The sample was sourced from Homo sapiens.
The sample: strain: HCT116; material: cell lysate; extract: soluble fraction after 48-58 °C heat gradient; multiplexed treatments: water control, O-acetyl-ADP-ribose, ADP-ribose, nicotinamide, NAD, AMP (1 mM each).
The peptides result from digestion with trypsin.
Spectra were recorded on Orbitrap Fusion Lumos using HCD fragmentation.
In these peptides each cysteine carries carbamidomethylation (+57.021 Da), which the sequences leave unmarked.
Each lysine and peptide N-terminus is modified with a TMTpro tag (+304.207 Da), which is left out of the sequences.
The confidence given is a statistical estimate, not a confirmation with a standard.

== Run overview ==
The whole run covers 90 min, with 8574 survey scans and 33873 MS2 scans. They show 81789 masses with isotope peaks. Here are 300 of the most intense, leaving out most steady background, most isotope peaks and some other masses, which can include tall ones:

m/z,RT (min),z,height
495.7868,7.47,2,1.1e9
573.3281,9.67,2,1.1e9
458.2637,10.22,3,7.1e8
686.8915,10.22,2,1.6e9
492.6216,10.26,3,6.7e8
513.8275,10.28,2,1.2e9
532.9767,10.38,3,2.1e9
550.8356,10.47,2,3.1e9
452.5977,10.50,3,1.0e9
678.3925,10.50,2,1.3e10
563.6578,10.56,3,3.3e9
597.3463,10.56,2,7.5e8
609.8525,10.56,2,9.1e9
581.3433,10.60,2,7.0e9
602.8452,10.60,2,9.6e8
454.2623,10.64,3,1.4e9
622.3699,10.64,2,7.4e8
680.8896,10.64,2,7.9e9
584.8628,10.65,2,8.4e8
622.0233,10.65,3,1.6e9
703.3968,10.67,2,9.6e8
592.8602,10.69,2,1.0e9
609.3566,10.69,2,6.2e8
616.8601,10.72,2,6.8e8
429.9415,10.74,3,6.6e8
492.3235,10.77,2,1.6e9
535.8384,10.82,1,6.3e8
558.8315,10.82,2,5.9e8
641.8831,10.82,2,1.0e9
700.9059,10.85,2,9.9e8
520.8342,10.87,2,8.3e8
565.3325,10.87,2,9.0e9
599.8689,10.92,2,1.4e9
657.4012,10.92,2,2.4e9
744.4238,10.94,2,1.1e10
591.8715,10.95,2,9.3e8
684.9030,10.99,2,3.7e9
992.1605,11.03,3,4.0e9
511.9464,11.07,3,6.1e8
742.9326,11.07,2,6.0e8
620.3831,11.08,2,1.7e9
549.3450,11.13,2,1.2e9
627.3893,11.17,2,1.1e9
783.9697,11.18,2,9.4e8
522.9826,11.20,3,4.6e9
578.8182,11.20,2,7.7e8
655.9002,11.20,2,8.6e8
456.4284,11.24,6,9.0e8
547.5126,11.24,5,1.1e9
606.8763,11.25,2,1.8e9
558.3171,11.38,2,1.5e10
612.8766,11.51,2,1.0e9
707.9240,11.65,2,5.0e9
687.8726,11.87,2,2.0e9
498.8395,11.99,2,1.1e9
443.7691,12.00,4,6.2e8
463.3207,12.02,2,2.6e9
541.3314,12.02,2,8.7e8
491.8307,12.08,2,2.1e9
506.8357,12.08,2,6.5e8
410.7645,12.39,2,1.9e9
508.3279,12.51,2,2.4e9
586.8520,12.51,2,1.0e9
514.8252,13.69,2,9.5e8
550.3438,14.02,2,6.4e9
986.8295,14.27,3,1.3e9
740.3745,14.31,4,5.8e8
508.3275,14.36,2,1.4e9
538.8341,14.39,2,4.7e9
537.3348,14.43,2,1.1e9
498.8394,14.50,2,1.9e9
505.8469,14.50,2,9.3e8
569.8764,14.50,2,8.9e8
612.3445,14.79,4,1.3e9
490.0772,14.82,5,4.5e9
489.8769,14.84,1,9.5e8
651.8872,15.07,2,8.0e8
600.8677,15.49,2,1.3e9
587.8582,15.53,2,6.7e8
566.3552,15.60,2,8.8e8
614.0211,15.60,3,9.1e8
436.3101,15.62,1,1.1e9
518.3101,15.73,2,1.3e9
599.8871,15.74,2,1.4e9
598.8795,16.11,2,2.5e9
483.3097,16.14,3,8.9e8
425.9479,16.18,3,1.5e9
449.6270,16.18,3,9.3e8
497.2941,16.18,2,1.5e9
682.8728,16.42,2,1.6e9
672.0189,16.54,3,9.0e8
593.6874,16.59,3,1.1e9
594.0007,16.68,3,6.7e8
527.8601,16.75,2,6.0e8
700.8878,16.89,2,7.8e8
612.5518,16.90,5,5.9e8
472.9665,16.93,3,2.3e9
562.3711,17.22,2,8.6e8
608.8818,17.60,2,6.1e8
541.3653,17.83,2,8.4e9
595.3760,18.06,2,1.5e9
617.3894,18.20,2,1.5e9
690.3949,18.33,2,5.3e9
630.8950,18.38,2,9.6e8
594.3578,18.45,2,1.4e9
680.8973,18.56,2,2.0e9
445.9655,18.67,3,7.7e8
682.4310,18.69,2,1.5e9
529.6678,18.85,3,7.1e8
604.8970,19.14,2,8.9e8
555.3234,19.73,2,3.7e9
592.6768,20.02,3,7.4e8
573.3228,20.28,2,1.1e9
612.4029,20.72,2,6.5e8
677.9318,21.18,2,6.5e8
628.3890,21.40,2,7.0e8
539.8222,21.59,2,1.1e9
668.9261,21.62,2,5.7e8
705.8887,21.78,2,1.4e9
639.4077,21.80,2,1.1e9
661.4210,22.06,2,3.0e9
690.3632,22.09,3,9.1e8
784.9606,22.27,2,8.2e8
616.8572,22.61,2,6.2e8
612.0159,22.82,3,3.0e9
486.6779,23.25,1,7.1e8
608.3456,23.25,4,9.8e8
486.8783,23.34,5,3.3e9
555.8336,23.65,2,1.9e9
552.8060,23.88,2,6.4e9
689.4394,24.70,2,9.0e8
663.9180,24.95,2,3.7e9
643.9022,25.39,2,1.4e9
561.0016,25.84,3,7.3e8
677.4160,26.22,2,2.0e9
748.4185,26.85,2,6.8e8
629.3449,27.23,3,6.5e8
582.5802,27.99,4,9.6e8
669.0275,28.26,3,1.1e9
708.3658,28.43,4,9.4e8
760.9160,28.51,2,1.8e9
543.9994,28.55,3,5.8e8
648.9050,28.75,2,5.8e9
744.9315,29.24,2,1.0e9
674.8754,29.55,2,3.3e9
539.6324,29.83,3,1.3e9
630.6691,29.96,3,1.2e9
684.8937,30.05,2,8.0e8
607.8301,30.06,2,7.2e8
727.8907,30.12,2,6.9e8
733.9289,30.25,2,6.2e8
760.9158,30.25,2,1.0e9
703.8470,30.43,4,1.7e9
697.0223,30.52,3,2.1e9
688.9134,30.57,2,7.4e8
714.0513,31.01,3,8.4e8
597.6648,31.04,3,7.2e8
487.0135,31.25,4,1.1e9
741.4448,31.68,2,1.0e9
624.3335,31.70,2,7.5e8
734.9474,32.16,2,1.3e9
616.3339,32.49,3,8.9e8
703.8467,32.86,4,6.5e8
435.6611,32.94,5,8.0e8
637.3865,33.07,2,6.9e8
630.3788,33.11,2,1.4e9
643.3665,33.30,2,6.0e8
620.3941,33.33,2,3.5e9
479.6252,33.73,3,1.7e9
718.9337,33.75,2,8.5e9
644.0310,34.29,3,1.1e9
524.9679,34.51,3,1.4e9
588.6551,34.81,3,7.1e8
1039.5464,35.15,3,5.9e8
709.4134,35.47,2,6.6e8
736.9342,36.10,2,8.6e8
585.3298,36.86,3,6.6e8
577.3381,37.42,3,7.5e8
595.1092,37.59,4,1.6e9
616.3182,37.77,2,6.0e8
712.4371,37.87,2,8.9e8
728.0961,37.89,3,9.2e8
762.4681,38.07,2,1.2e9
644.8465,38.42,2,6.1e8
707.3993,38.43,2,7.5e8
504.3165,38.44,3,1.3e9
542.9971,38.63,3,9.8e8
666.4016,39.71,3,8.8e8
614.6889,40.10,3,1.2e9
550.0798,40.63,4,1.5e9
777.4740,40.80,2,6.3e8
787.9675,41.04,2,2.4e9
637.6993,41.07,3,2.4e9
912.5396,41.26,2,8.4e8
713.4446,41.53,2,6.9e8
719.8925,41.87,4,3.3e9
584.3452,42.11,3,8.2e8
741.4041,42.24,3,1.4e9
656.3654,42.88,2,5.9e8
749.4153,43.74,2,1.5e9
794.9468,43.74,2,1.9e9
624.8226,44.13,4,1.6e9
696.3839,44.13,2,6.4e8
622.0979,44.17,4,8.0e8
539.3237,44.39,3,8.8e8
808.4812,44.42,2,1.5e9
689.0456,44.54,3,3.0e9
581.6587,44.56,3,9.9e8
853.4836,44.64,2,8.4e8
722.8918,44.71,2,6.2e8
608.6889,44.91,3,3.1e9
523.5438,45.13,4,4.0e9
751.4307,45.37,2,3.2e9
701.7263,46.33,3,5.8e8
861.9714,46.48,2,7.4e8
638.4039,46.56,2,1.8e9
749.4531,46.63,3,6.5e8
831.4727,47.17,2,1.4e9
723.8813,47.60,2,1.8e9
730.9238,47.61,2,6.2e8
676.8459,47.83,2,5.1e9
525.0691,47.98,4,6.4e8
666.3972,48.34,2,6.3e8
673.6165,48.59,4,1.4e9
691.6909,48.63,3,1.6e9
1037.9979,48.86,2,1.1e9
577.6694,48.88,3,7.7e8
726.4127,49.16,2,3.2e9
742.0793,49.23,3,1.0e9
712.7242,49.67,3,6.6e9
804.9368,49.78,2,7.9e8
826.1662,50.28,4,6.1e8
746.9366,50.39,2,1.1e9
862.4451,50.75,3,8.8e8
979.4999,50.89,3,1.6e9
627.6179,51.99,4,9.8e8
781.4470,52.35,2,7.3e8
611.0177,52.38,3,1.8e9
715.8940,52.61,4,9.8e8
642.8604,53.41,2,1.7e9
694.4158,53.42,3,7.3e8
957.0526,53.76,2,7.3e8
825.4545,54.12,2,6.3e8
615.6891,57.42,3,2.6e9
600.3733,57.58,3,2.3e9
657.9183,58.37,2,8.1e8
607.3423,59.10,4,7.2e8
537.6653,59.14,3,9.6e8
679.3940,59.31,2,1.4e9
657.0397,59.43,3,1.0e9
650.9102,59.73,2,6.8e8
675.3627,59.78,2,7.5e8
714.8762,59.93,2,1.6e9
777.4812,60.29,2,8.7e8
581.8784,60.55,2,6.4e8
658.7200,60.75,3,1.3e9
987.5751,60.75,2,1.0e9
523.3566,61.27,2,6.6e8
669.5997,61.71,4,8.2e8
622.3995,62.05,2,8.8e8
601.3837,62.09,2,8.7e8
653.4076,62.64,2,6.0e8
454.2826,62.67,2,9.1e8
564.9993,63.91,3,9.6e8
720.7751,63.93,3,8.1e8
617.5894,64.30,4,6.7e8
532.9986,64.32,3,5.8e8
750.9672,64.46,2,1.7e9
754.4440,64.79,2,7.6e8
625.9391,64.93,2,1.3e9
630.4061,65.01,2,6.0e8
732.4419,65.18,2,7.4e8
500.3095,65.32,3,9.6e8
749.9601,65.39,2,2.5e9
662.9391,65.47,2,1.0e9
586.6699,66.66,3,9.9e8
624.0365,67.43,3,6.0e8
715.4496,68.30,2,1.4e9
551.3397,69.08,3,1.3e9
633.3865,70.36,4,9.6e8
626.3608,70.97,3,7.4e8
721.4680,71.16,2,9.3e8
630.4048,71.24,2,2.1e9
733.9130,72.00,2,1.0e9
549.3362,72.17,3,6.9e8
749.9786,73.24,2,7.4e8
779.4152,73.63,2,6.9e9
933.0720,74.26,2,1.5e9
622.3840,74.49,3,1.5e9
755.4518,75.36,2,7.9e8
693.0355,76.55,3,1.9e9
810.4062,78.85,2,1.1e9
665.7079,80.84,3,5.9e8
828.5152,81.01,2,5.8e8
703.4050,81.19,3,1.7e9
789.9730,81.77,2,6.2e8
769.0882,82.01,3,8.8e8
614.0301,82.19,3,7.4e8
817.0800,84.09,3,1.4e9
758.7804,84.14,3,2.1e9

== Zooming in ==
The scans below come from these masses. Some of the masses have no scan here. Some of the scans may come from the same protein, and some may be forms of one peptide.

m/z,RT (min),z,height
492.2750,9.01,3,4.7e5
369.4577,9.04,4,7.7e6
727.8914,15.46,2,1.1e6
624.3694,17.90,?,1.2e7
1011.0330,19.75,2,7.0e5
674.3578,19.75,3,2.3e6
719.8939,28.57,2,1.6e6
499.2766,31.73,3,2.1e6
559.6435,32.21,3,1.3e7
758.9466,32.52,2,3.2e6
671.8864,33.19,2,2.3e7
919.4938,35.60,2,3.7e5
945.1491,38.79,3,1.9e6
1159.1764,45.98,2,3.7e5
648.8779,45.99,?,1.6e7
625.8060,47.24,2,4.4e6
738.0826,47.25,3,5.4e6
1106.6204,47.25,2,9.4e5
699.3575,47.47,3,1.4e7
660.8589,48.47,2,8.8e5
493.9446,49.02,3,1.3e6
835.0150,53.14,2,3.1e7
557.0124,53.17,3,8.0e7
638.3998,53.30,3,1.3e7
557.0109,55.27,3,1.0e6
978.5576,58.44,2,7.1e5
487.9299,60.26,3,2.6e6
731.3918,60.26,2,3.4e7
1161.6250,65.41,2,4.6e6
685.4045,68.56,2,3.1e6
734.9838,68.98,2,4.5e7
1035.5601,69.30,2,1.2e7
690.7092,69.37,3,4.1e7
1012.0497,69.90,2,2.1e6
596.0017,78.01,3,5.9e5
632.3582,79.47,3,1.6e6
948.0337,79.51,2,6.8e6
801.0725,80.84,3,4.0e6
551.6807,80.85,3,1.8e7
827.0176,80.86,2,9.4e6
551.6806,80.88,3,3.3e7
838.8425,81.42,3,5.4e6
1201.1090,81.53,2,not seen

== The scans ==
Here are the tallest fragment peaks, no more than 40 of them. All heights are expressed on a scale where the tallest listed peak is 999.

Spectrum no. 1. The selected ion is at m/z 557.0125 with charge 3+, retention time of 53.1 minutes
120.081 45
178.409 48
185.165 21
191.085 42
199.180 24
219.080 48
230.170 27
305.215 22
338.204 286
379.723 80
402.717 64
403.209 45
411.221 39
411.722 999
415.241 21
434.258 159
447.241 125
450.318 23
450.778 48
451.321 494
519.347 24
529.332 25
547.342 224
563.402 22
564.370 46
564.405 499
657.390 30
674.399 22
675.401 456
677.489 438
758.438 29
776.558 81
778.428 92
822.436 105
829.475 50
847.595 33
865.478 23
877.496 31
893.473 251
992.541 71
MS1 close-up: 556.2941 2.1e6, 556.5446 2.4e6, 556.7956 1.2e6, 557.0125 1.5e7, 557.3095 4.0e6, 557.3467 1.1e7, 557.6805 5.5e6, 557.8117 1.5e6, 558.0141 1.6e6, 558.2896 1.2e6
Labelled peaks: 564.405 y2; 451.321 y1; 675.401 b3; 677.489 y3; 893.473 b5; 547.342 b2; 434.258 b1; 822.436 b4; 776.558 y4; 992.541 b6; 829.475 b5-CH4SO; 219.080 int M(+15.99)A; 191.085 int M(+15.99)A-CO; 847.595 y5; 657.390 b3-H2O; 758.438 b4-CH4SO; 529.332 b2-H2O; 519.347 a2; 865.478 a5; 305.215 whole tag
Top candidate: EIQM(+15.99)AVLLK (almost certain)

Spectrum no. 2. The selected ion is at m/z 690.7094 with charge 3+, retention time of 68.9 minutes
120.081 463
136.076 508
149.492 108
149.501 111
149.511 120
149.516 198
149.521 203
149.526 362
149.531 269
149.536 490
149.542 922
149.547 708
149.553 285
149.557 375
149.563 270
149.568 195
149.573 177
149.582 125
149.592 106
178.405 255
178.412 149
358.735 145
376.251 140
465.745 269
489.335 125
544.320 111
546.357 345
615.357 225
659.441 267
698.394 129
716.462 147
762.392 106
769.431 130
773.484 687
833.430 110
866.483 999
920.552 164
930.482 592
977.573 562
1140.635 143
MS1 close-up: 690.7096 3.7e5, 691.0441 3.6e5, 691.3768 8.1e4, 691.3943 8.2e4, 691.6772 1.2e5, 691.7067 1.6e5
Labelled peaks: 866.483 y9-CH4SO; 773.484 b6; 930.482 y9; 977.573 b8; 136.076 imm(Y); 120.081 imm(F); 546.357 b3; 465.745 y9²⁺; 659.441 b4; 615.357 y6; 920.552 b7; 716.462 b5; 1140.635 b9; 376.251 b1; 769.431 y8-CH4SO; 698.394 y7-CH4SO; 489.335 b2; 544.320 y5; 833.430 y8; 762.392 y7
Top candidate: ALGIGGFGYPAM(+15.99)AAINAR (almost certain)

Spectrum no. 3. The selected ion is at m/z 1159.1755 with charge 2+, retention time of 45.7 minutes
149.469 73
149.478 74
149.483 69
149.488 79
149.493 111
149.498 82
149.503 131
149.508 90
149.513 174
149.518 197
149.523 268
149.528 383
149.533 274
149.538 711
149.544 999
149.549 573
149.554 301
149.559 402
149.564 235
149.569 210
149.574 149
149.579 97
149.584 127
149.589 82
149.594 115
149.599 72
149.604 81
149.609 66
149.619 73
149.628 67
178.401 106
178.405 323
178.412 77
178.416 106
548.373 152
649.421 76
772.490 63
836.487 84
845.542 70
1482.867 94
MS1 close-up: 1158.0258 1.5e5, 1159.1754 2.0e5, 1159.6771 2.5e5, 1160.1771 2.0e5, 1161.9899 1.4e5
Labelled peaks: 548.373 y2; 836.487 b5; 649.421 y3; 845.542 y5; 772.490 b5-CH4SO
Top candidate: M(+15.99)VITAPPVTNQPVTPK (highly likely)

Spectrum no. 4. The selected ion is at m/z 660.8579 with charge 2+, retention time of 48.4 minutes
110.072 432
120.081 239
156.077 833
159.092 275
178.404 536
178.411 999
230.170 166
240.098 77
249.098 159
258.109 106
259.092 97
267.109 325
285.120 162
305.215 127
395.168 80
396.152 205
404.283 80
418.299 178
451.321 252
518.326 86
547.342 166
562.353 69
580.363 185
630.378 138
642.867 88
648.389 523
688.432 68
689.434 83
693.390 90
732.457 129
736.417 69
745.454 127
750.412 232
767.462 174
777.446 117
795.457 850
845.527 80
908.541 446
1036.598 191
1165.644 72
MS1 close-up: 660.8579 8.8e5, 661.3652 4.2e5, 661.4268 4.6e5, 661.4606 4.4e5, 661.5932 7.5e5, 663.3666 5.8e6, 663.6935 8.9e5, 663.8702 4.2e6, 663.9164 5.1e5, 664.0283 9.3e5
Labelled peaks: 795.457 b4; 156.077 y1; 648.389 b3; 908.541 b5; 110.072 imm(H); 267.109 y2-H2O; 120.081 imm(F); 396.152 y3-NH3; 1036.598 b6; 418.299 b1; 767.462 a4; 547.342 b2; 285.120 y2; 630.378 b3-H2O; 305.215 whole tag; 777.446 b4-H2O; 258.109 int QE; 395.168 y3-H2O; 240.098 int QE-H2O; 1165.644 b7
Top candidate: LETFIQEH (almost certain)

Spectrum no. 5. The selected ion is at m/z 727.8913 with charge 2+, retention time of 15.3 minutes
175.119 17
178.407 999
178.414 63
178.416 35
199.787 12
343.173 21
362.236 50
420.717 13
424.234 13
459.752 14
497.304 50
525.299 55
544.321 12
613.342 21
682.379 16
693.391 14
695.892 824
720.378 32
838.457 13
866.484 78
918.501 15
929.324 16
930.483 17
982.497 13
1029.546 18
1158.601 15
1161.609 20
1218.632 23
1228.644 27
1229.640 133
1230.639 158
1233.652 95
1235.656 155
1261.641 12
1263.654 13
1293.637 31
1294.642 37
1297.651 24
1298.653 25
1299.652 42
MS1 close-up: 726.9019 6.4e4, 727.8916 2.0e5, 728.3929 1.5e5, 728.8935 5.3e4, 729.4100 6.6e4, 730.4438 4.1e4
Compared with scan 2, this peptide measures about 615.34 Da lighter. The peaks in common include scan 2's y5 and y9. Shifted by that mass: scan 2's b8 to 362.236 (b1 here), b9 to 525.299 (b2 here).
Labelled peaks: 695.892 prec-CH4SO²⁺; 866.484 y9-CH4SO; 525.299 b2; 362.236 b1; 497.304 a2; 343.173 y3-NH3; 1029.546 y10-CH4SO; 930.483 y9; 175.119 y1; 918.501 b7-CH4SO; 693.391 b4; 982.497 b7; 544.321 y5
Top candidate: GYPAM(+15.99)AAINAR (highly likely)

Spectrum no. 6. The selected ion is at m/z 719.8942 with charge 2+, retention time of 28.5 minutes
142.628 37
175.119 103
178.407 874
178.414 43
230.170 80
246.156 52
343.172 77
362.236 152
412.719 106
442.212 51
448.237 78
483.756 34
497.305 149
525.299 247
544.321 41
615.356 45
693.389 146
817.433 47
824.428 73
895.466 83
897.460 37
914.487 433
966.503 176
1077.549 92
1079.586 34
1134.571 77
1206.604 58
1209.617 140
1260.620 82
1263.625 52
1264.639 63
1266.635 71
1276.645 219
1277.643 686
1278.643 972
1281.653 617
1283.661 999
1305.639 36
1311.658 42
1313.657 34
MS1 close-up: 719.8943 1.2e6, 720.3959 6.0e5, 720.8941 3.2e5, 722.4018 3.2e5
Relative to scan 5, the neutral mass is about 15.99 Da lighter. Shared peaks include that scan's b1, b2, b4, y1 and y5. Moved by the same mass: that scan's b7 to 966.503, y9 to 914.487.
Labelled peaks: 914.487 y9; 525.299 b2; 966.503 b7; 362.236 b1; 497.305 a2; 693.389 b4; 175.119 y1; 1077.549 y10; 895.466 b6; 343.172 y3-NH3; 824.428 b5; 246.156 y2; 442.212 int PAMAA; 817.433 y8; 615.356 y6; 544.321 y5; 897.460 y9-NH3; 1079.586 b8
Top candidate: GYPAMAAINAR (almost certain)

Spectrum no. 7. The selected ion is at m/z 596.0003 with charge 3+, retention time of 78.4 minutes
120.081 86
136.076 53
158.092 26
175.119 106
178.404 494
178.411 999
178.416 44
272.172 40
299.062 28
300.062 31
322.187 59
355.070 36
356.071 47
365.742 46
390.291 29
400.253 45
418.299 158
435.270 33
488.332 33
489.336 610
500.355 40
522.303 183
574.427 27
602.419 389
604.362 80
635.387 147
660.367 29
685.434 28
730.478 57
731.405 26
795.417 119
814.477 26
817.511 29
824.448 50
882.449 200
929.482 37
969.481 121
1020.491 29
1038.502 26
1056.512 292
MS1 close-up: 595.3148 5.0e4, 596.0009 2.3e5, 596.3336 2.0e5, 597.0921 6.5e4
Labelled peaks: 489.336 b2; 602.419 b3; 1056.512 y9; 882.449 y7; 522.303 y4; 418.299 b1; 635.387 y5; 969.481 y8; 795.417 y6; 175.119 y1; 120.081 imm(F); 322.187 y2; 730.478 b4; 435.270 y3; 817.511 b5; 574.427 a3; 1038.502 y9-H2O; 158.092 y1-NH3
Top candidate: LALQSSSCLSLFR (almost certain)

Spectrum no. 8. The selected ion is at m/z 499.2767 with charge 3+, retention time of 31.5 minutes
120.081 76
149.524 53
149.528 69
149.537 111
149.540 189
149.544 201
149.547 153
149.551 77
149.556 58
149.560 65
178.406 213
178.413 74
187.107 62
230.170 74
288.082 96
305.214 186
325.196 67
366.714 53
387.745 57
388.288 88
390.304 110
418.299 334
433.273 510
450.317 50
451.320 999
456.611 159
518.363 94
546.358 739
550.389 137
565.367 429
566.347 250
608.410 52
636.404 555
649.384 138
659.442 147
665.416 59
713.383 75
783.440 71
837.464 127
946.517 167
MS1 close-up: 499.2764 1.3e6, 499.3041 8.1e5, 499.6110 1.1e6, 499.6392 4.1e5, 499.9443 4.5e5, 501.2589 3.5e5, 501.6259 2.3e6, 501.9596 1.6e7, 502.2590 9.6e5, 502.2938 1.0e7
Labelled peaks: 451.320 y1; 636.404 b3; 565.367 b2; 418.299 b1; 566.347 y2; 305.214 whole tag; 649.384 y3-CH4SO; 390.304 a1; 120.081 imm(F); 713.383 y3; 783.440 b4; 608.410 a3
Top candidate: IFAM(+15.99)M(+15.99)DK (almost certain)

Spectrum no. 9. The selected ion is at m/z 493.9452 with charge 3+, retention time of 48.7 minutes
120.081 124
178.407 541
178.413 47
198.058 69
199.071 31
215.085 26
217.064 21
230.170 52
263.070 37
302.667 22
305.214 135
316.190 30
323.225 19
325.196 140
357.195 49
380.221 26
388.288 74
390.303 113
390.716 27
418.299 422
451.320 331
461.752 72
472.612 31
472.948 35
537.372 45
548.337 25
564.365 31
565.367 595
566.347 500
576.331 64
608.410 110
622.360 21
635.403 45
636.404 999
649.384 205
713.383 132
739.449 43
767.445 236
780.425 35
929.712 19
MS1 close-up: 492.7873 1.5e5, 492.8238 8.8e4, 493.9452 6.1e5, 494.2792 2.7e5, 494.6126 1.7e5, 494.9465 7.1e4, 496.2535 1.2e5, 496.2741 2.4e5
Relative to scan 8, the neutral mass is about 15.99 Da lighter. Shared peaks include scan 8's b1, b2, b3, y1, y2 and y3. Shifted by that mass: that scan's b4 to 767.445.
Labelled peaks: 636.404 b3; 565.367 b2; 566.347 y2; 418.299 b1; 451.320 y1; 767.445 b4; 649.384 y3-CH4SO; 325.196 y3-CH4SO²⁺; 305.214 whole tag; 713.383 y3; 120.081 imm(F); 390.303 a1; 608.410 a3; 357.195 y3²⁺; 537.372 a2; 739.449 a4; 263.070 int M(+15.99)D; 472.948 prec-CH4SO³⁺ M+1; 780.425 y4-CH4SO; 472.612 prec-CH4SO³⁺; 548.337 y2-H2O
Top candidate: IFAMM(+15.99)DK (almost certain)

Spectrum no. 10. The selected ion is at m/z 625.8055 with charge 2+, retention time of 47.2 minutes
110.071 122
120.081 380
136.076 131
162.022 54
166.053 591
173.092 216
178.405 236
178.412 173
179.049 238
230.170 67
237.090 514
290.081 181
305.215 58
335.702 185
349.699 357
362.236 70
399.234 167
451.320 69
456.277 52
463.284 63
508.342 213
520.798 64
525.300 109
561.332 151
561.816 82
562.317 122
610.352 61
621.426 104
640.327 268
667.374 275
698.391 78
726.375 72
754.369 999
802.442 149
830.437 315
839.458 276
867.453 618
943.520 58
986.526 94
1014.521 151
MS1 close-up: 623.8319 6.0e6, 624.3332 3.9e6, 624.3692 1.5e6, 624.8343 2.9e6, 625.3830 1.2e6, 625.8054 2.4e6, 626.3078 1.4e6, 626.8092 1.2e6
Labelled peaks: 754.369 b4; 867.453 b5; 166.053 y1; 237.090 y2; 120.081 imm(F); 839.458 a5; 640.327 b3; 173.092 y2-CH4SO; 1014.521 b6; 136.076 imm(Y); 525.300 b2; 986.526 a6; 726.375 a4; 362.236 b1; 305.215 whole tag
Top candidate: GYDNLFAM(+15.99) (almost certain)

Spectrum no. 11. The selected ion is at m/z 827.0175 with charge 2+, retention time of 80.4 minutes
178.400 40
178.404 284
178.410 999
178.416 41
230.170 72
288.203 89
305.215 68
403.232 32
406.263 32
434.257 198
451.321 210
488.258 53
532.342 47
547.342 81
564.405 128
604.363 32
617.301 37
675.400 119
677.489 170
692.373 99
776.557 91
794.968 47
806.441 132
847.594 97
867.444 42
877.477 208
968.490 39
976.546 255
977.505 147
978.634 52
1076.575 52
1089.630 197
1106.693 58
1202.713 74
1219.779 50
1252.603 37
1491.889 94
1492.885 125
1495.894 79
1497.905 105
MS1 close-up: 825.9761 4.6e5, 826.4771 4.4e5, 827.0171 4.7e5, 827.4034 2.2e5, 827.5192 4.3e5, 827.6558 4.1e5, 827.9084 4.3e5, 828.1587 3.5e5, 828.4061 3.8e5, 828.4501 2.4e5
Compared with scan 1, the neutral mass is about 16.00 Da lighter. The peaks in common include that scan's b1, b2, b3, y1, y2, y3, y4 and y5. Shifted by that mass: scan 1's b4 to 806.441, b5 to 877.477, b6 to 976.546.
Labelled peaks: 976.546 b6; 451.321 y1; 877.477 b5; 434.257 b1; 1089.630 b7; 677.489 y3; 806.441 b4; 564.405 y2; 675.400 b3; 847.594 y5; 776.557 y4; 547.342 b2; 1202.713 b8; 305.215 whole tag; 1106.693 y7; 978.634 y6; 1219.779 y8; 406.263 a1
Top candidate: EIQMAVLLK (almost certain)

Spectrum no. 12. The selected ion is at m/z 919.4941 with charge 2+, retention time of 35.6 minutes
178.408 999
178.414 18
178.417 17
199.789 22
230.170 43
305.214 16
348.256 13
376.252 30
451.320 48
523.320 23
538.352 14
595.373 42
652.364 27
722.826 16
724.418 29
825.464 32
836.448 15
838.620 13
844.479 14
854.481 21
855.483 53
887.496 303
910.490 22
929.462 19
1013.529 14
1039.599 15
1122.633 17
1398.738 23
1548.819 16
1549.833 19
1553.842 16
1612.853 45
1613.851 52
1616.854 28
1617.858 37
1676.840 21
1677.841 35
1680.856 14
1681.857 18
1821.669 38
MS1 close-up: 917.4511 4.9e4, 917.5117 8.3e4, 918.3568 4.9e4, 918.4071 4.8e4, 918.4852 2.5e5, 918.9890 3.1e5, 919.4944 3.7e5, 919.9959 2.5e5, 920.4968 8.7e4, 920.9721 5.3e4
Labelled peaks: 887.496 prec-CH4SO²⁺; 451.320 y1; 595.373 y3; 825.464 y5; 376.252 b1; 724.418 y4; 652.364 b3; 1398.738 y10-CH4SO; 523.320 b2; 910.490 prec-H2O²⁺; 1122.633 y8-CH4SO; 305.214 whole tag; 836.448 b5-CH4SO; 1039.599 y7; 1013.529 b6; 538.352 y2; 348.256 a1
Top candidate: AFEM(+15.99)TLTEGSK (highly likely)

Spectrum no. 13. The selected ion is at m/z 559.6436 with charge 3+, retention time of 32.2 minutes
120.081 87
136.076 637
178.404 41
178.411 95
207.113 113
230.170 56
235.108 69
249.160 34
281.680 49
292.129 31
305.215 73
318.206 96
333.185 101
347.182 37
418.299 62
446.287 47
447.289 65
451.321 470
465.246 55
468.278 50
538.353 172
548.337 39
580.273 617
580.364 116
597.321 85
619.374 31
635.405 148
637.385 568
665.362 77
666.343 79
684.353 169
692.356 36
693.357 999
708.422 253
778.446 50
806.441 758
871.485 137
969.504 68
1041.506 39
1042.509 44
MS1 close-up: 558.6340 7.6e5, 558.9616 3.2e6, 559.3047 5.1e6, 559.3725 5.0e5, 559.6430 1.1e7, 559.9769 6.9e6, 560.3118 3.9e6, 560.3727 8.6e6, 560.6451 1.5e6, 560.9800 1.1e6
Labelled peaks: 693.357 b3; 806.441 b4; 136.076 imm(Y); 580.273 b2; 637.385 y3; 451.321 y1; 708.422 y4; 871.485 y5; 580.364 y2; 207.113 int YA-CO; 665.362 a3; 305.215 whole tag; 235.108 int YA; 969.504 b5; 465.246 b1; 778.446 a4; 281.680 y2-H2O²⁺; 619.374 y3-H2O; 292.129 int YAG
Top candidate: CDIIYAGEK (almost certain)

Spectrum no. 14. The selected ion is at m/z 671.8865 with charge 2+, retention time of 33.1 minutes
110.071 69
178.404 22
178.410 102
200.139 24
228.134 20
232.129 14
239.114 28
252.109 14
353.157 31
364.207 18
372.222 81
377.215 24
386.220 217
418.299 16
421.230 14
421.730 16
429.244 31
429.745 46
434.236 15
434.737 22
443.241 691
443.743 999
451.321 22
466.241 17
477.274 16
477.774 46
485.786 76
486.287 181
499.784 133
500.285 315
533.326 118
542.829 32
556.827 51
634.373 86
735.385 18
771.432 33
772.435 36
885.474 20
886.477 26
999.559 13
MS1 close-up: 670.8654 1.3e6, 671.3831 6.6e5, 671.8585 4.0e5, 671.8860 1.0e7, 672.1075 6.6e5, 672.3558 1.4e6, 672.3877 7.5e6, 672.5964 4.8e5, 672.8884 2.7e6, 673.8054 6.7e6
Labelled peaks: 443.241 b5²⁺; 386.220 b4²⁺; 499.784 b6²⁺; 533.326 b2; 634.373 b3; 110.071 imm(H); 771.432 b4; 353.157 int THN; 377.215 b4-H2O²⁺; 885.474 b5; 466.241 int THNI; 418.299 b1; 434.236 b5-H2O²⁺; 232.129 y2
Top candidate: IDTHNIIVN (almost certain)

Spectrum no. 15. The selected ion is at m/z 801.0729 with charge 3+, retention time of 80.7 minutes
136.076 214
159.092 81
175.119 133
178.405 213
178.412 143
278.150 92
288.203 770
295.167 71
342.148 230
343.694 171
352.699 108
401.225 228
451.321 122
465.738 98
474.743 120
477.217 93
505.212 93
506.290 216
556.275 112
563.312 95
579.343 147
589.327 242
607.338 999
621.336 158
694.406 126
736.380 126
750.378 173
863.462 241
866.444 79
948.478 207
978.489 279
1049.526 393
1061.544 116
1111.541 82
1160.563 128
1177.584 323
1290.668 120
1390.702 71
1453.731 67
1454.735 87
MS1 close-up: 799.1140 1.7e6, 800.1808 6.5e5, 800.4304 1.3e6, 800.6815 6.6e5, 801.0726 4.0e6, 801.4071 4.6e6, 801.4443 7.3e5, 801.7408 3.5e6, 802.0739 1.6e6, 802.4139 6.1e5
Labelled peaks: 607.338 b3; 288.203 y2; 1049.526 y9; 1177.584 y10; 978.489 y8; 589.327 b3-H2O; 863.462 y7; 342.148 int PPM(+15.99); 506.290 b2; 136.076 imm(Y); 948.478 b6; 750.378 y6; 621.336 y5; 579.343 a3; 175.119 y1; 1160.563 y10-NH3; 1290.668 y11; 505.212 int PPM(+15.99)Y; 1454.735 y12 M+1; 1111.541 b7; 1453.731 y12
Top candidate: SNTPPM(+15.99)YLQADIEAFDIR (almost certain)

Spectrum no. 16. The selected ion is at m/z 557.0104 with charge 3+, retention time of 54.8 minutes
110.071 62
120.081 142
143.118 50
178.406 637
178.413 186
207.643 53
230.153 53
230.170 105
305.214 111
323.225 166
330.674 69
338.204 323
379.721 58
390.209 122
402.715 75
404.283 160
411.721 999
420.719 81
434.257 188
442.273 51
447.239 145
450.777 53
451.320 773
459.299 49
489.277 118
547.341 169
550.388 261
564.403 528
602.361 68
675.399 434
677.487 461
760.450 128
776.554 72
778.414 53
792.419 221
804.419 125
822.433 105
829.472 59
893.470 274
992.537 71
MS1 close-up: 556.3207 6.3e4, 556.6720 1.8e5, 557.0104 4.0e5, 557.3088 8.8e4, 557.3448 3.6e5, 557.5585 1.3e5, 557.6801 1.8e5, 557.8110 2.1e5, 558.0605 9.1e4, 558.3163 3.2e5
The same precursor as scan 1, but 2 min later. Recurring here: scan 1's b3, b4, b5, b6, y1, y2, y3 and y4.
Labelled peaks: 451.320 y1; 564.403 y2; 677.487 y3; 675.399 b3; 893.470 b5; 434.257 b1; 547.341 b2; 804.419 b4-H2O; 305.214 whole tag; 822.433 b4; 776.554 y4; 992.537 b6; 829.472 b5-CH4SO
Top candidate: EIQM(+15.99)AVLLK (almost certain)

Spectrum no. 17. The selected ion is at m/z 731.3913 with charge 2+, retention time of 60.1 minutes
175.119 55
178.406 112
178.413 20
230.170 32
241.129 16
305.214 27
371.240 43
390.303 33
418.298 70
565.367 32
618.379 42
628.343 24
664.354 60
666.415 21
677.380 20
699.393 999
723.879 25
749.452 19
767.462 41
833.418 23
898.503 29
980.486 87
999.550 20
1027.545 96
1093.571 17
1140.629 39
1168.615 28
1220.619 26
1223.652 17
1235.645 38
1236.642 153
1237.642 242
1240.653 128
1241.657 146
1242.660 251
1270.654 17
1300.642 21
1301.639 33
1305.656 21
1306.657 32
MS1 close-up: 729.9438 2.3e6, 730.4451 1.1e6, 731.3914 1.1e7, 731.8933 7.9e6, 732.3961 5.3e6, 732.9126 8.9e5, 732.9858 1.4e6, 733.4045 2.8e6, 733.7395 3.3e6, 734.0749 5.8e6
Labelled peaks: 699.393 prec-CH4SO²⁺; 1027.545 b6; 980.486 y8-CH4SO; 418.298 b1; 175.119 y1; 371.240 y3-CH4SO; 767.462 b4; 1140.629 b7; 390.303 a1; 565.367 b2; 898.503 b5; 305.214 whole tag; 833.418 y7-CH4SO; 666.415 b3; 999.550 a6; 749.452 b4-H2O
Top candidate: LFTTMELM(+15.99)R (highly likely)

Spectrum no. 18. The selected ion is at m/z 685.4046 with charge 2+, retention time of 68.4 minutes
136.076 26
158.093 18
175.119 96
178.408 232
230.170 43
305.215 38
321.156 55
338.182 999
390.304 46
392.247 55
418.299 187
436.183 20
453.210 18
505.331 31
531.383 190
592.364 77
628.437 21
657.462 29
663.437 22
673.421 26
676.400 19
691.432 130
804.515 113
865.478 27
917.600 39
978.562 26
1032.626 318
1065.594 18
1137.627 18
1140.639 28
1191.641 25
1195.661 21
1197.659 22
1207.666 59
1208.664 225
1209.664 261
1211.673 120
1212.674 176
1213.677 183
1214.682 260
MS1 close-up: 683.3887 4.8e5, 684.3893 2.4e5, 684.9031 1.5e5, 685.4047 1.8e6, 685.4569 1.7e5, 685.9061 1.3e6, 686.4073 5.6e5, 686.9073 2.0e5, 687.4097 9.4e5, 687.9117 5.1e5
Labelled peaks: 338.182 y2; 1032.626 b7; 691.432 b4; 804.515 b5; 175.119 y1; 592.364 b3; 321.156 y2-NH3; 392.247 b1; 917.600 b6; 305.215 whole tag; 505.331 b2; 865.478 y7; 978.562 y8; 673.421 b4-H2O; 136.076 imm(Y); 663.437 a4; 436.183 y3-NH3; 676.400 prec-H2O²⁺; 158.093 y1-NH3; 453.210 y3
Top candidate: SLSVLLDYR (almost certain)

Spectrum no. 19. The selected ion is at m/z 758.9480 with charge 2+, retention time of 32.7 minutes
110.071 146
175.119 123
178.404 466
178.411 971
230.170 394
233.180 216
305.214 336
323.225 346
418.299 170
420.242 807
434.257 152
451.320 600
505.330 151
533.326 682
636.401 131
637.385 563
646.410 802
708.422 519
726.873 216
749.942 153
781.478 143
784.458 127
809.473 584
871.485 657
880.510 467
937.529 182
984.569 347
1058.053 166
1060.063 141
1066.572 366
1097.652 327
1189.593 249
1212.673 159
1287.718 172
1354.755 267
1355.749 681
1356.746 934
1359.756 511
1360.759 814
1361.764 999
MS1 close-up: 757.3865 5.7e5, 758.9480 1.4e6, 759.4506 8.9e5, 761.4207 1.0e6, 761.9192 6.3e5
Compared with scan 13, the neutral mass is about 160.03 Da lighter. Shared peaks include that scan's y1, y3, y4 and y5. Shifted by that mass: scan 13's b2 to 420.242 (b1 here), b3 to 533.326 (b2 here), b4 to 646.410 (b3 here), b5 to 809.473 (b4 here).
Labelled peaks: 420.242 b1; 646.410 b3; 533.326 b2; 871.485 y5; 451.320 y1; 809.473 b4; 637.385 y3; 708.422 y4; 880.510 b5; 1066.572 b7; 984.569 y6; 305.214 whole tag; 1097.652 y7; 937.529 b6; 749.942 prec-H2O²⁺; 505.330 a2; 781.478 a4
Top candidate: DIIYAGEK (almost certain)

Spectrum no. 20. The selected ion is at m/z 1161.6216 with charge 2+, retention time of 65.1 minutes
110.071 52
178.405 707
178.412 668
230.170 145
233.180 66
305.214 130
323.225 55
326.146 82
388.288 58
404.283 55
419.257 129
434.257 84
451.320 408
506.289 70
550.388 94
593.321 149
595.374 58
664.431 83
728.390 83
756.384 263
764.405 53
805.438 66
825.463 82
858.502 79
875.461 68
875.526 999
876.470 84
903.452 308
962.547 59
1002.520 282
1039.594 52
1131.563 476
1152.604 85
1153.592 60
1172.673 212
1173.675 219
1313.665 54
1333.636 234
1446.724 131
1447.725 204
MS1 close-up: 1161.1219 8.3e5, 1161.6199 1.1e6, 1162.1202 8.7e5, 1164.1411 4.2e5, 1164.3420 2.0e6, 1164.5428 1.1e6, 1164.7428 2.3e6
Compared with scan 12, this peptide measures about 484.25 Da heavier. Recurring here: scan 12's y1, y3, y5 and y7.
Labelled peaks: 451.320 y1; 305.214 whole tag; 434.257 b1; 876.470 b6; 825.463 y5; 805.438 b5; 595.374 y3; 1039.594 y7
Top candidate: ESVNAAFEMTLTEGSK (highly likely)

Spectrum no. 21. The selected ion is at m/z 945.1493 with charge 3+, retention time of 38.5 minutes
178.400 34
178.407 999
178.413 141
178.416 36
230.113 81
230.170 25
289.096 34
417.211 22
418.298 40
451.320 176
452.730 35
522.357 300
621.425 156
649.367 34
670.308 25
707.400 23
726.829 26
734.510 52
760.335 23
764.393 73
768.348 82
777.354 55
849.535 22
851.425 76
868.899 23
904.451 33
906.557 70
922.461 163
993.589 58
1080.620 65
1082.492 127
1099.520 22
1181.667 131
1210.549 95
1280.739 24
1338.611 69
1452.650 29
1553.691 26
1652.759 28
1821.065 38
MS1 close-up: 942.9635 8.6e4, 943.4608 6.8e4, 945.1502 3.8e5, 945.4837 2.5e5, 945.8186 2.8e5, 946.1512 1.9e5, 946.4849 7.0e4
Labelled peaks: 522.357 y2; 451.320 y1; 922.461 b6; 621.425 y3; 1181.667 y9; 1082.492 b7; 1210.549 b8; 851.425 b5; 764.393 b4; 906.557 y6; 1338.611 b9; 1080.620 y8; 993.589 y7; 734.510 y4; 418.298 b1; 649.367 b3; 289.096 int CQ; 904.451 b6-H2O; 1452.650 b10; 1652.759 b12; 1553.691 b11; 1280.739 y10; 849.535 y5
Top candidate: LCADSACQQNTVTSSGDLVAK (almost certain)

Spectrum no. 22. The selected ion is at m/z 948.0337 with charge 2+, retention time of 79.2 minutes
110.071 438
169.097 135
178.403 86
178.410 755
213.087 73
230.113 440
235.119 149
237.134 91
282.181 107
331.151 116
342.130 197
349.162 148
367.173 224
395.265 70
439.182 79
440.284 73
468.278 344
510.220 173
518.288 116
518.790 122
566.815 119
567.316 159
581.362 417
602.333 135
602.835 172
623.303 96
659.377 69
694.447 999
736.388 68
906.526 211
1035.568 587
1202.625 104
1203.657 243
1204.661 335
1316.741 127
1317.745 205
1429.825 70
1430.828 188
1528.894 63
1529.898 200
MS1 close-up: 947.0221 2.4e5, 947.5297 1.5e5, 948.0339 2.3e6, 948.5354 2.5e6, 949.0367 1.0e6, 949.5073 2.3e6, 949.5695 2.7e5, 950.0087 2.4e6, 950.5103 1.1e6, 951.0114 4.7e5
Labelled peaks: 694.447 b3; 1035.568 b6; 230.113 y2; 110.071 imm(H); 581.362 b2; 468.278 b1; 1204.661 b8 M+1; 1203.657 b8; 367.173 y3; 906.526 b5; 1317.745 b9 M+1; 342.130 int PDE; 510.220 int PDEPA; 235.119 int HP; 349.162 y3-H2O; 169.097 int PA; 1316.741 b9; 282.181 int PAI; 623.303 int PDEPAI; 237.134 int VH; 439.182 int PDEP; 440.284 a1; 213.087 y2-NH3; 395.265 int PAII; 1429.825 b10; 1528.894 b11
Top candidate: YILPDEPAIIVHPN (almost certain)

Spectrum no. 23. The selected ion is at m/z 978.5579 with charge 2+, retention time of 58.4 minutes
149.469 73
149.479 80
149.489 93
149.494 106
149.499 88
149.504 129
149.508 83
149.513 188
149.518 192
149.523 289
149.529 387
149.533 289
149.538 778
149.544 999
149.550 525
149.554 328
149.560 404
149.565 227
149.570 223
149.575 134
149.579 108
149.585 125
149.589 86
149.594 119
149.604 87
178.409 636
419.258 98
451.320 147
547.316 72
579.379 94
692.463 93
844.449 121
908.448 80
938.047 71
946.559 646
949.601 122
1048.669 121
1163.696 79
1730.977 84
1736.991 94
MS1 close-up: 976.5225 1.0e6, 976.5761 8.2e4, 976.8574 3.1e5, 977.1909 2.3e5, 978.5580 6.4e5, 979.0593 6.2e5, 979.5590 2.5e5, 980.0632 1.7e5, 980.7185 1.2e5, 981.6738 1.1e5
Labelled peaks: 946.559 prec-CH4SO²⁺; 451.320 y1; 949.601 y6; 844.449 b6-CH4SO; 1048.669 y7; 419.258 b1; 579.379 y2; 692.463 y3; 908.448 b6; 1163.696 y8; 547.316 b3
Top candidate: NGAM(+15.99)VDVGSLLQK (highly likely)

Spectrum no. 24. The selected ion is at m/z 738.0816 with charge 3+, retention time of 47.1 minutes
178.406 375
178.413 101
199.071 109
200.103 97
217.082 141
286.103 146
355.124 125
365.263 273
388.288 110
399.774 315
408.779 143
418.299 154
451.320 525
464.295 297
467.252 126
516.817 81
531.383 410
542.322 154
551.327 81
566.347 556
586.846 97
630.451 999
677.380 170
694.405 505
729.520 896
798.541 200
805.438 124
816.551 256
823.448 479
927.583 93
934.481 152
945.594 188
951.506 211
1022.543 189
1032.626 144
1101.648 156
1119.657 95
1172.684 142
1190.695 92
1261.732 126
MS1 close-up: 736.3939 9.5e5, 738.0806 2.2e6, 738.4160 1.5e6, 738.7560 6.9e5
Labelled peaks: 630.451 b3; 729.520 b4; 566.347 y2; 451.320 y1; 694.405 y3; 823.448 y4; 531.383 b2; 816.551 b5; 951.506 y5; 798.541 b5-H2O; 1022.543 y6; 945.594 b6; 677.380 y3-NH3; 1101.648 b8-H2O; 418.299 b1; 934.481 y5-NH3; 1032.626 b7; 1172.684 b9-H2O; 217.082 int SE; 467.252 y5-H2O²⁺; 1261.732 b10; 805.438 y4-H2O; 199.071 int SE-H2O; 200.103 int AQ; 1119.657 b8; 927.583 b6-H2O; 1190.695 b9
Top candidate: LLVVSESSAAQEQDK (almost certain)

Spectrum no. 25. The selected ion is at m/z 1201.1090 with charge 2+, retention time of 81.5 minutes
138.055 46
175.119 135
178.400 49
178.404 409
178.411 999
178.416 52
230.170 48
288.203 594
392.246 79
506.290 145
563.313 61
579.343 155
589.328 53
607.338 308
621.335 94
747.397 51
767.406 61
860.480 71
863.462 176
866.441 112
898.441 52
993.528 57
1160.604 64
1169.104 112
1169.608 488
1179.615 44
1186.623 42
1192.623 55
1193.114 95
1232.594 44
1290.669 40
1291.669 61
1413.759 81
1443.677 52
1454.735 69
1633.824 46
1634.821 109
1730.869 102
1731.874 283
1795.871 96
Same neutral mass as scan 15, in a different charge state. The peaks in common include that scan's b2, b3, y1, y2, y5, y7 and y11.
Labelled peaks: 288.203 y2; 607.338 b3; 863.462 y7; 579.343 a3; 506.290 b2; 175.119 y1; 1169.104 prec-CH4SO²⁺; 1730.869 y15-CH4SO; 621.335 y5; 392.246 b1; 1291.669 y11 M+1; 589.328 b3-H2O; 1633.824 b12-H2O; 1290.669 y11
Top candidate: SNTPPM(+15.99)YLQADIEAFDIR (highly likely)

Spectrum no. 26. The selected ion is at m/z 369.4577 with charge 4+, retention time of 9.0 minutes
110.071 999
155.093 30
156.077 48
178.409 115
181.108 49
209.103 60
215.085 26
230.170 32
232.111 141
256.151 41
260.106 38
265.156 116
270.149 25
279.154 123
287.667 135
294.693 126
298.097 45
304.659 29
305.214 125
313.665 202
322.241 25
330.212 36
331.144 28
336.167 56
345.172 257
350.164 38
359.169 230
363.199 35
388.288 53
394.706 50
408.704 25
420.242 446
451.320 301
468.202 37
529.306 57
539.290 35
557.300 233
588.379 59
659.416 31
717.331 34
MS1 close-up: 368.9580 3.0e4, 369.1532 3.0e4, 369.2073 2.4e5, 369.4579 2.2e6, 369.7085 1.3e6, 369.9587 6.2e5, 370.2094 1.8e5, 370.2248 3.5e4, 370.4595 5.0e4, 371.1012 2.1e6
Labelled peaks: 110.071 imm(H); 420.242 b1; 451.320 y1; 557.300 b2; 359.169 b3²⁺; 232.111 int CV-CO; 294.693 y2²⁺; 305.214 whole tag; 279.154 b2²⁺; 209.103 int AH; 588.379 y2; 529.306 a2; 181.108 int AH-CO; 298.097 int HC; 260.106 int CV; 350.164 b3-H2O²⁺; 468.202 int HCVA; 330.212 y3²⁺; 539.290 b2-H2O; 717.331 b3; 659.416 y3; 331.144 int CVA; 408.704 b4²⁺; 270.149 b2-H2O²⁺
Top candidate: DHCVAHK (almost certain)

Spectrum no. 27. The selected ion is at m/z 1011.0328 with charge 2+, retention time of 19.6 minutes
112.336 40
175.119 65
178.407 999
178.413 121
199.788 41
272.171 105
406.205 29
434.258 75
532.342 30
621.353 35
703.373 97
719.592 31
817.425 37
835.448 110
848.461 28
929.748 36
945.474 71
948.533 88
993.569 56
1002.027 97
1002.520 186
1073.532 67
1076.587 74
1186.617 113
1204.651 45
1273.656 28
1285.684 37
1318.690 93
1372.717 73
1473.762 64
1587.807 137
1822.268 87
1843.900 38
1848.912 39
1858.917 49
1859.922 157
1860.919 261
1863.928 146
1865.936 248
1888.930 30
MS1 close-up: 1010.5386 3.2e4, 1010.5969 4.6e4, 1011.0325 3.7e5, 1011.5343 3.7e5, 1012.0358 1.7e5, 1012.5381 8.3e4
Labelled peaks: 1002.520 prec-NH3²⁺; 1587.807 y15; 1186.617 y11; 835.448 b5; 1002.027 prec-H2O²⁺; 703.373 y7; 1318.690 b9; 948.533 b6; 434.258 b1; 1076.587 b7; 1372.717 y13; 945.474 y9; 1073.532 y10; 175.119 y1; 1473.762 y14; 1204.651 b8; 1285.684 y12; 621.353 a3; 406.205 y4
Top candidate: ENTSVLQQNPSLSGSR (almost certain)

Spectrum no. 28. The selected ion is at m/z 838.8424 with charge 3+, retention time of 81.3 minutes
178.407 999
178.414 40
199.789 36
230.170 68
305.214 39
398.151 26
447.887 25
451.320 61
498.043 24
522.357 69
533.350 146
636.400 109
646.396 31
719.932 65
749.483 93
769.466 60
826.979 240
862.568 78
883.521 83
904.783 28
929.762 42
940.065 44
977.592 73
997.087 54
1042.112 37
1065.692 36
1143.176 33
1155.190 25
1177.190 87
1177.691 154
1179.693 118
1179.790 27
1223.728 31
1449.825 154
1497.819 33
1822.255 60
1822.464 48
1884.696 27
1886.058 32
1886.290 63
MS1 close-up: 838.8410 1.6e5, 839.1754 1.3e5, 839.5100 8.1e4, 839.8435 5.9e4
Labelled peaks: no ion series assigned
Top candidate: unassigned

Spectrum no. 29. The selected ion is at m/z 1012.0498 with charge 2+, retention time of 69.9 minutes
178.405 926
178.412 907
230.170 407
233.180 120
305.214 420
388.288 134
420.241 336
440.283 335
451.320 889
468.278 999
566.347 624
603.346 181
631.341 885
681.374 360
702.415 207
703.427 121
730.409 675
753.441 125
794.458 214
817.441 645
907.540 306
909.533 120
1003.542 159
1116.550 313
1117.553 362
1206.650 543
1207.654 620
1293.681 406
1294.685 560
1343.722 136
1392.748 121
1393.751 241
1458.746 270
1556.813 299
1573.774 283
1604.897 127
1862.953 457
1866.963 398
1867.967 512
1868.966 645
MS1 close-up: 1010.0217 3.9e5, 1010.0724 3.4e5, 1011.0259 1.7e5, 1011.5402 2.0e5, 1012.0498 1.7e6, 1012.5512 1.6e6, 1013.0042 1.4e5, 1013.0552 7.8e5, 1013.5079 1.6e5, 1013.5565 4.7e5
Labelled peaks: 468.278 b1; 451.320 y1; 631.341 b2; 730.409 b3; 817.441 b4; 566.347 y2; 1207.654 y8 M+1; 1294.685 y9 M+1; 1206.650 y8; 305.214 whole tag; 1293.681 y9; 1117.553 b7 M+1; 681.374 y3; 440.283 a1; 1116.550 b7; 907.540 y5; 794.458 y4; 702.415 a3; 603.346 a2; 1003.542 prec-NH3²⁺; 1392.748 y10
Top candidate: YYVSPSDLLDDK (almost certain)

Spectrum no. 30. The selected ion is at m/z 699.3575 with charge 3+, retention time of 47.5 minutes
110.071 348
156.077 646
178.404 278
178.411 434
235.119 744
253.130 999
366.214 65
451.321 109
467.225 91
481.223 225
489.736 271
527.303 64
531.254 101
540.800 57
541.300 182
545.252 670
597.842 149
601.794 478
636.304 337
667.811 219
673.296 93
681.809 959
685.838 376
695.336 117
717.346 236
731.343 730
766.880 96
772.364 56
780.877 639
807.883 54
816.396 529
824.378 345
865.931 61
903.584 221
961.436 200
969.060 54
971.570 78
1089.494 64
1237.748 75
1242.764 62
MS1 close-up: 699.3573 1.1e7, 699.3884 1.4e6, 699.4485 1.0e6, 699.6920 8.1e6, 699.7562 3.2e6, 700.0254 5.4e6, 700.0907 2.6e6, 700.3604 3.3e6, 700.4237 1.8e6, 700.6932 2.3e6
Labelled peaks: 253.130 y2; 681.809 b8²⁺; 235.119 y2-H2O; 731.343 b9²⁺; 545.252 b6²⁺; 156.077 y1; 780.877 b10²⁺; 816.396 b11²⁺; 601.794 b7²⁺; 110.071 imm(H); 824.378 b4; 481.223 b5²⁺; 961.436 b5; 695.336 b3; 673.296 b8-NH3²⁺; 366.214 y3; 1089.494 b6; 865.931 b12²⁺; 772.364 b10-NH3²⁺; 807.883 b11-NH3²⁺
Top candidate: TCEEHQLCVVAVLPH (almost certain)

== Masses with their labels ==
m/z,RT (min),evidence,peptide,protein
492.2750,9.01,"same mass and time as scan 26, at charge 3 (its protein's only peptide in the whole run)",DHCVAHK,UQCRHL (or a close relative) (rests on one peptide)
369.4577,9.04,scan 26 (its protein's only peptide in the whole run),DHCVAHK,UQCRHL (or a close relative) (rests on one peptide)
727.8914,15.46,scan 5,GYPAM(+15.99)AAINAR,PDIA6
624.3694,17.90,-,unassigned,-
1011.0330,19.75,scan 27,ENTSVLQQNPSLSGSR,TAF8
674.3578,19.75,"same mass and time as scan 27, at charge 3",ENTSVLQQNPSLSGSR,TAF8
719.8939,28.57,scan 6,GYPAMAAINAR,PDIA6
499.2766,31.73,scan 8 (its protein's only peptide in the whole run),IFAM(+15.99)M(+15.99)DK,NCS1 (rests on one peptide)
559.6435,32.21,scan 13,CDIIYAGEK,ECHS1
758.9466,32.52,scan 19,DIIYAGEK,ECHS1
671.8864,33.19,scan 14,IDTHNIIVN,GET3
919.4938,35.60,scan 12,AFEM(+15.99)TLTEGSK,ECHS1
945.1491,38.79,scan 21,LCADSACQQNTVTSSGDLVAK,AKAP13
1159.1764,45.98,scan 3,M(+15.99)VITAPPVTNQPVTPK,TAF8
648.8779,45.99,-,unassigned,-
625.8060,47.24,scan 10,GYDNLFAM(+15.99),GET3
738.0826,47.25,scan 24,LLVVSESSAAQEQDK,AKAP13
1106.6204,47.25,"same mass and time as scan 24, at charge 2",LLVVSESSAAQEQDK,AKAP13
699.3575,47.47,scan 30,TCEEHQLCVVAVLPH,PDIA6
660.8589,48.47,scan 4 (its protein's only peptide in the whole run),LETFIQEH,CD151 (rests on one peptide)
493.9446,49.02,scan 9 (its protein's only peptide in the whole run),IFAMM(+15.99)DK,NCS1 (rests on one peptide)
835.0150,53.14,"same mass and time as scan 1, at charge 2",EIQM(+15.99)AVLLK,PSMG2
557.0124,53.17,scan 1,EIQM(+15.99)AVLLK,PSMG2
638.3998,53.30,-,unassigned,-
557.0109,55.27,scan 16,EIQM(+15.99)AVLLK,PSMG2
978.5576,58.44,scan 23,NGAM(+15.99)VDVGSLLQK,CCAR1
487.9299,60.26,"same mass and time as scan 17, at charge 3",LFTTMELM(+15.99)R,PSMD12
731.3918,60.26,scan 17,LFTTMELM(+15.99)R,PSMD12
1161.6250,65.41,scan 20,ESVNAAFEMTLTEGSK,ECHS1
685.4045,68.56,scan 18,SLSVLLDYR,CCAR1
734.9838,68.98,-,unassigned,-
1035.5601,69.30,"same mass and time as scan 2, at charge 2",ALGIGGFGYPAM(+15.99)AAINAR,PDIA6
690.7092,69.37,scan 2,ALGIGGFGYPAM(+15.99)AAINAR,PDIA6
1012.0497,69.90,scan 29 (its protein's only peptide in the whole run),YYVSPSDLLDDK,MED1 (rests on one peptide)
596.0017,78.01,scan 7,LALQSSSCLSLFR,NCKAP1
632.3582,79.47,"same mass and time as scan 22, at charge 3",YILPDEPAIIVHPN,CCAR1
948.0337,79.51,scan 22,YILPDEPAIIVHPN,CCAR1
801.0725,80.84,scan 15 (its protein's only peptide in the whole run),SNTPPM(+15.99)YLQADIEAFDIR,METTL14 (rests on one peptide)
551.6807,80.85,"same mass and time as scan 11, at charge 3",EIQMAVLLK,PSMG2
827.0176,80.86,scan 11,EIQMAVLLK,PSMG2
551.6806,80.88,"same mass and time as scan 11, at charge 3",EIQMAVLLK,PSMG2
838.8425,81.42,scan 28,unassigned,-
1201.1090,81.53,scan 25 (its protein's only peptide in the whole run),SNTPPM(+15.99)YLQADIEAFDIR,METTL14 (rests on one peptide)

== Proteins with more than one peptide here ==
- Scans 2, 5, 6 and 30: 3 peptides of Protein disulfide-isomerase A6 (PDIA6, Q15084). These scans cover residues 290-304 and 348-365 of its 440 residues.
- Scans 3 and 27: 2 peptides of Transcription initiation factor TFIID subunit 8 (TAF8, Q7Z7C8). These scans cover residues 117-132 and 268-283 of its 310 residues.
- Scans 10 and 14: 2 peptides of ATPase GET3 (GET3, O43681). These scans cover residues 96-103 and 270-278 of its 348 residues.
- Scans 12, 13, 19 and 20: 4 peptides of Enoyl-CoA hydratase, mitochondrial (ECHS1, P30084). These scans cover residues 149-157 and 242-257 of its 290 residues.
- Scans 18, 22 and 23: 3 peptides of Cell division cycle and apoptosis regulator protein 1 (CCAR1, Q8IX12). These scans cover residues 721-734, 748-756 and 1028-1040 of its 1150 residues.
- Scans 21 and 24: 2 peptides of A-kinase anchor protein 13 (AKAP13, Q12802). These scans cover residues 661-681 and 914-928 of its 2813 residues.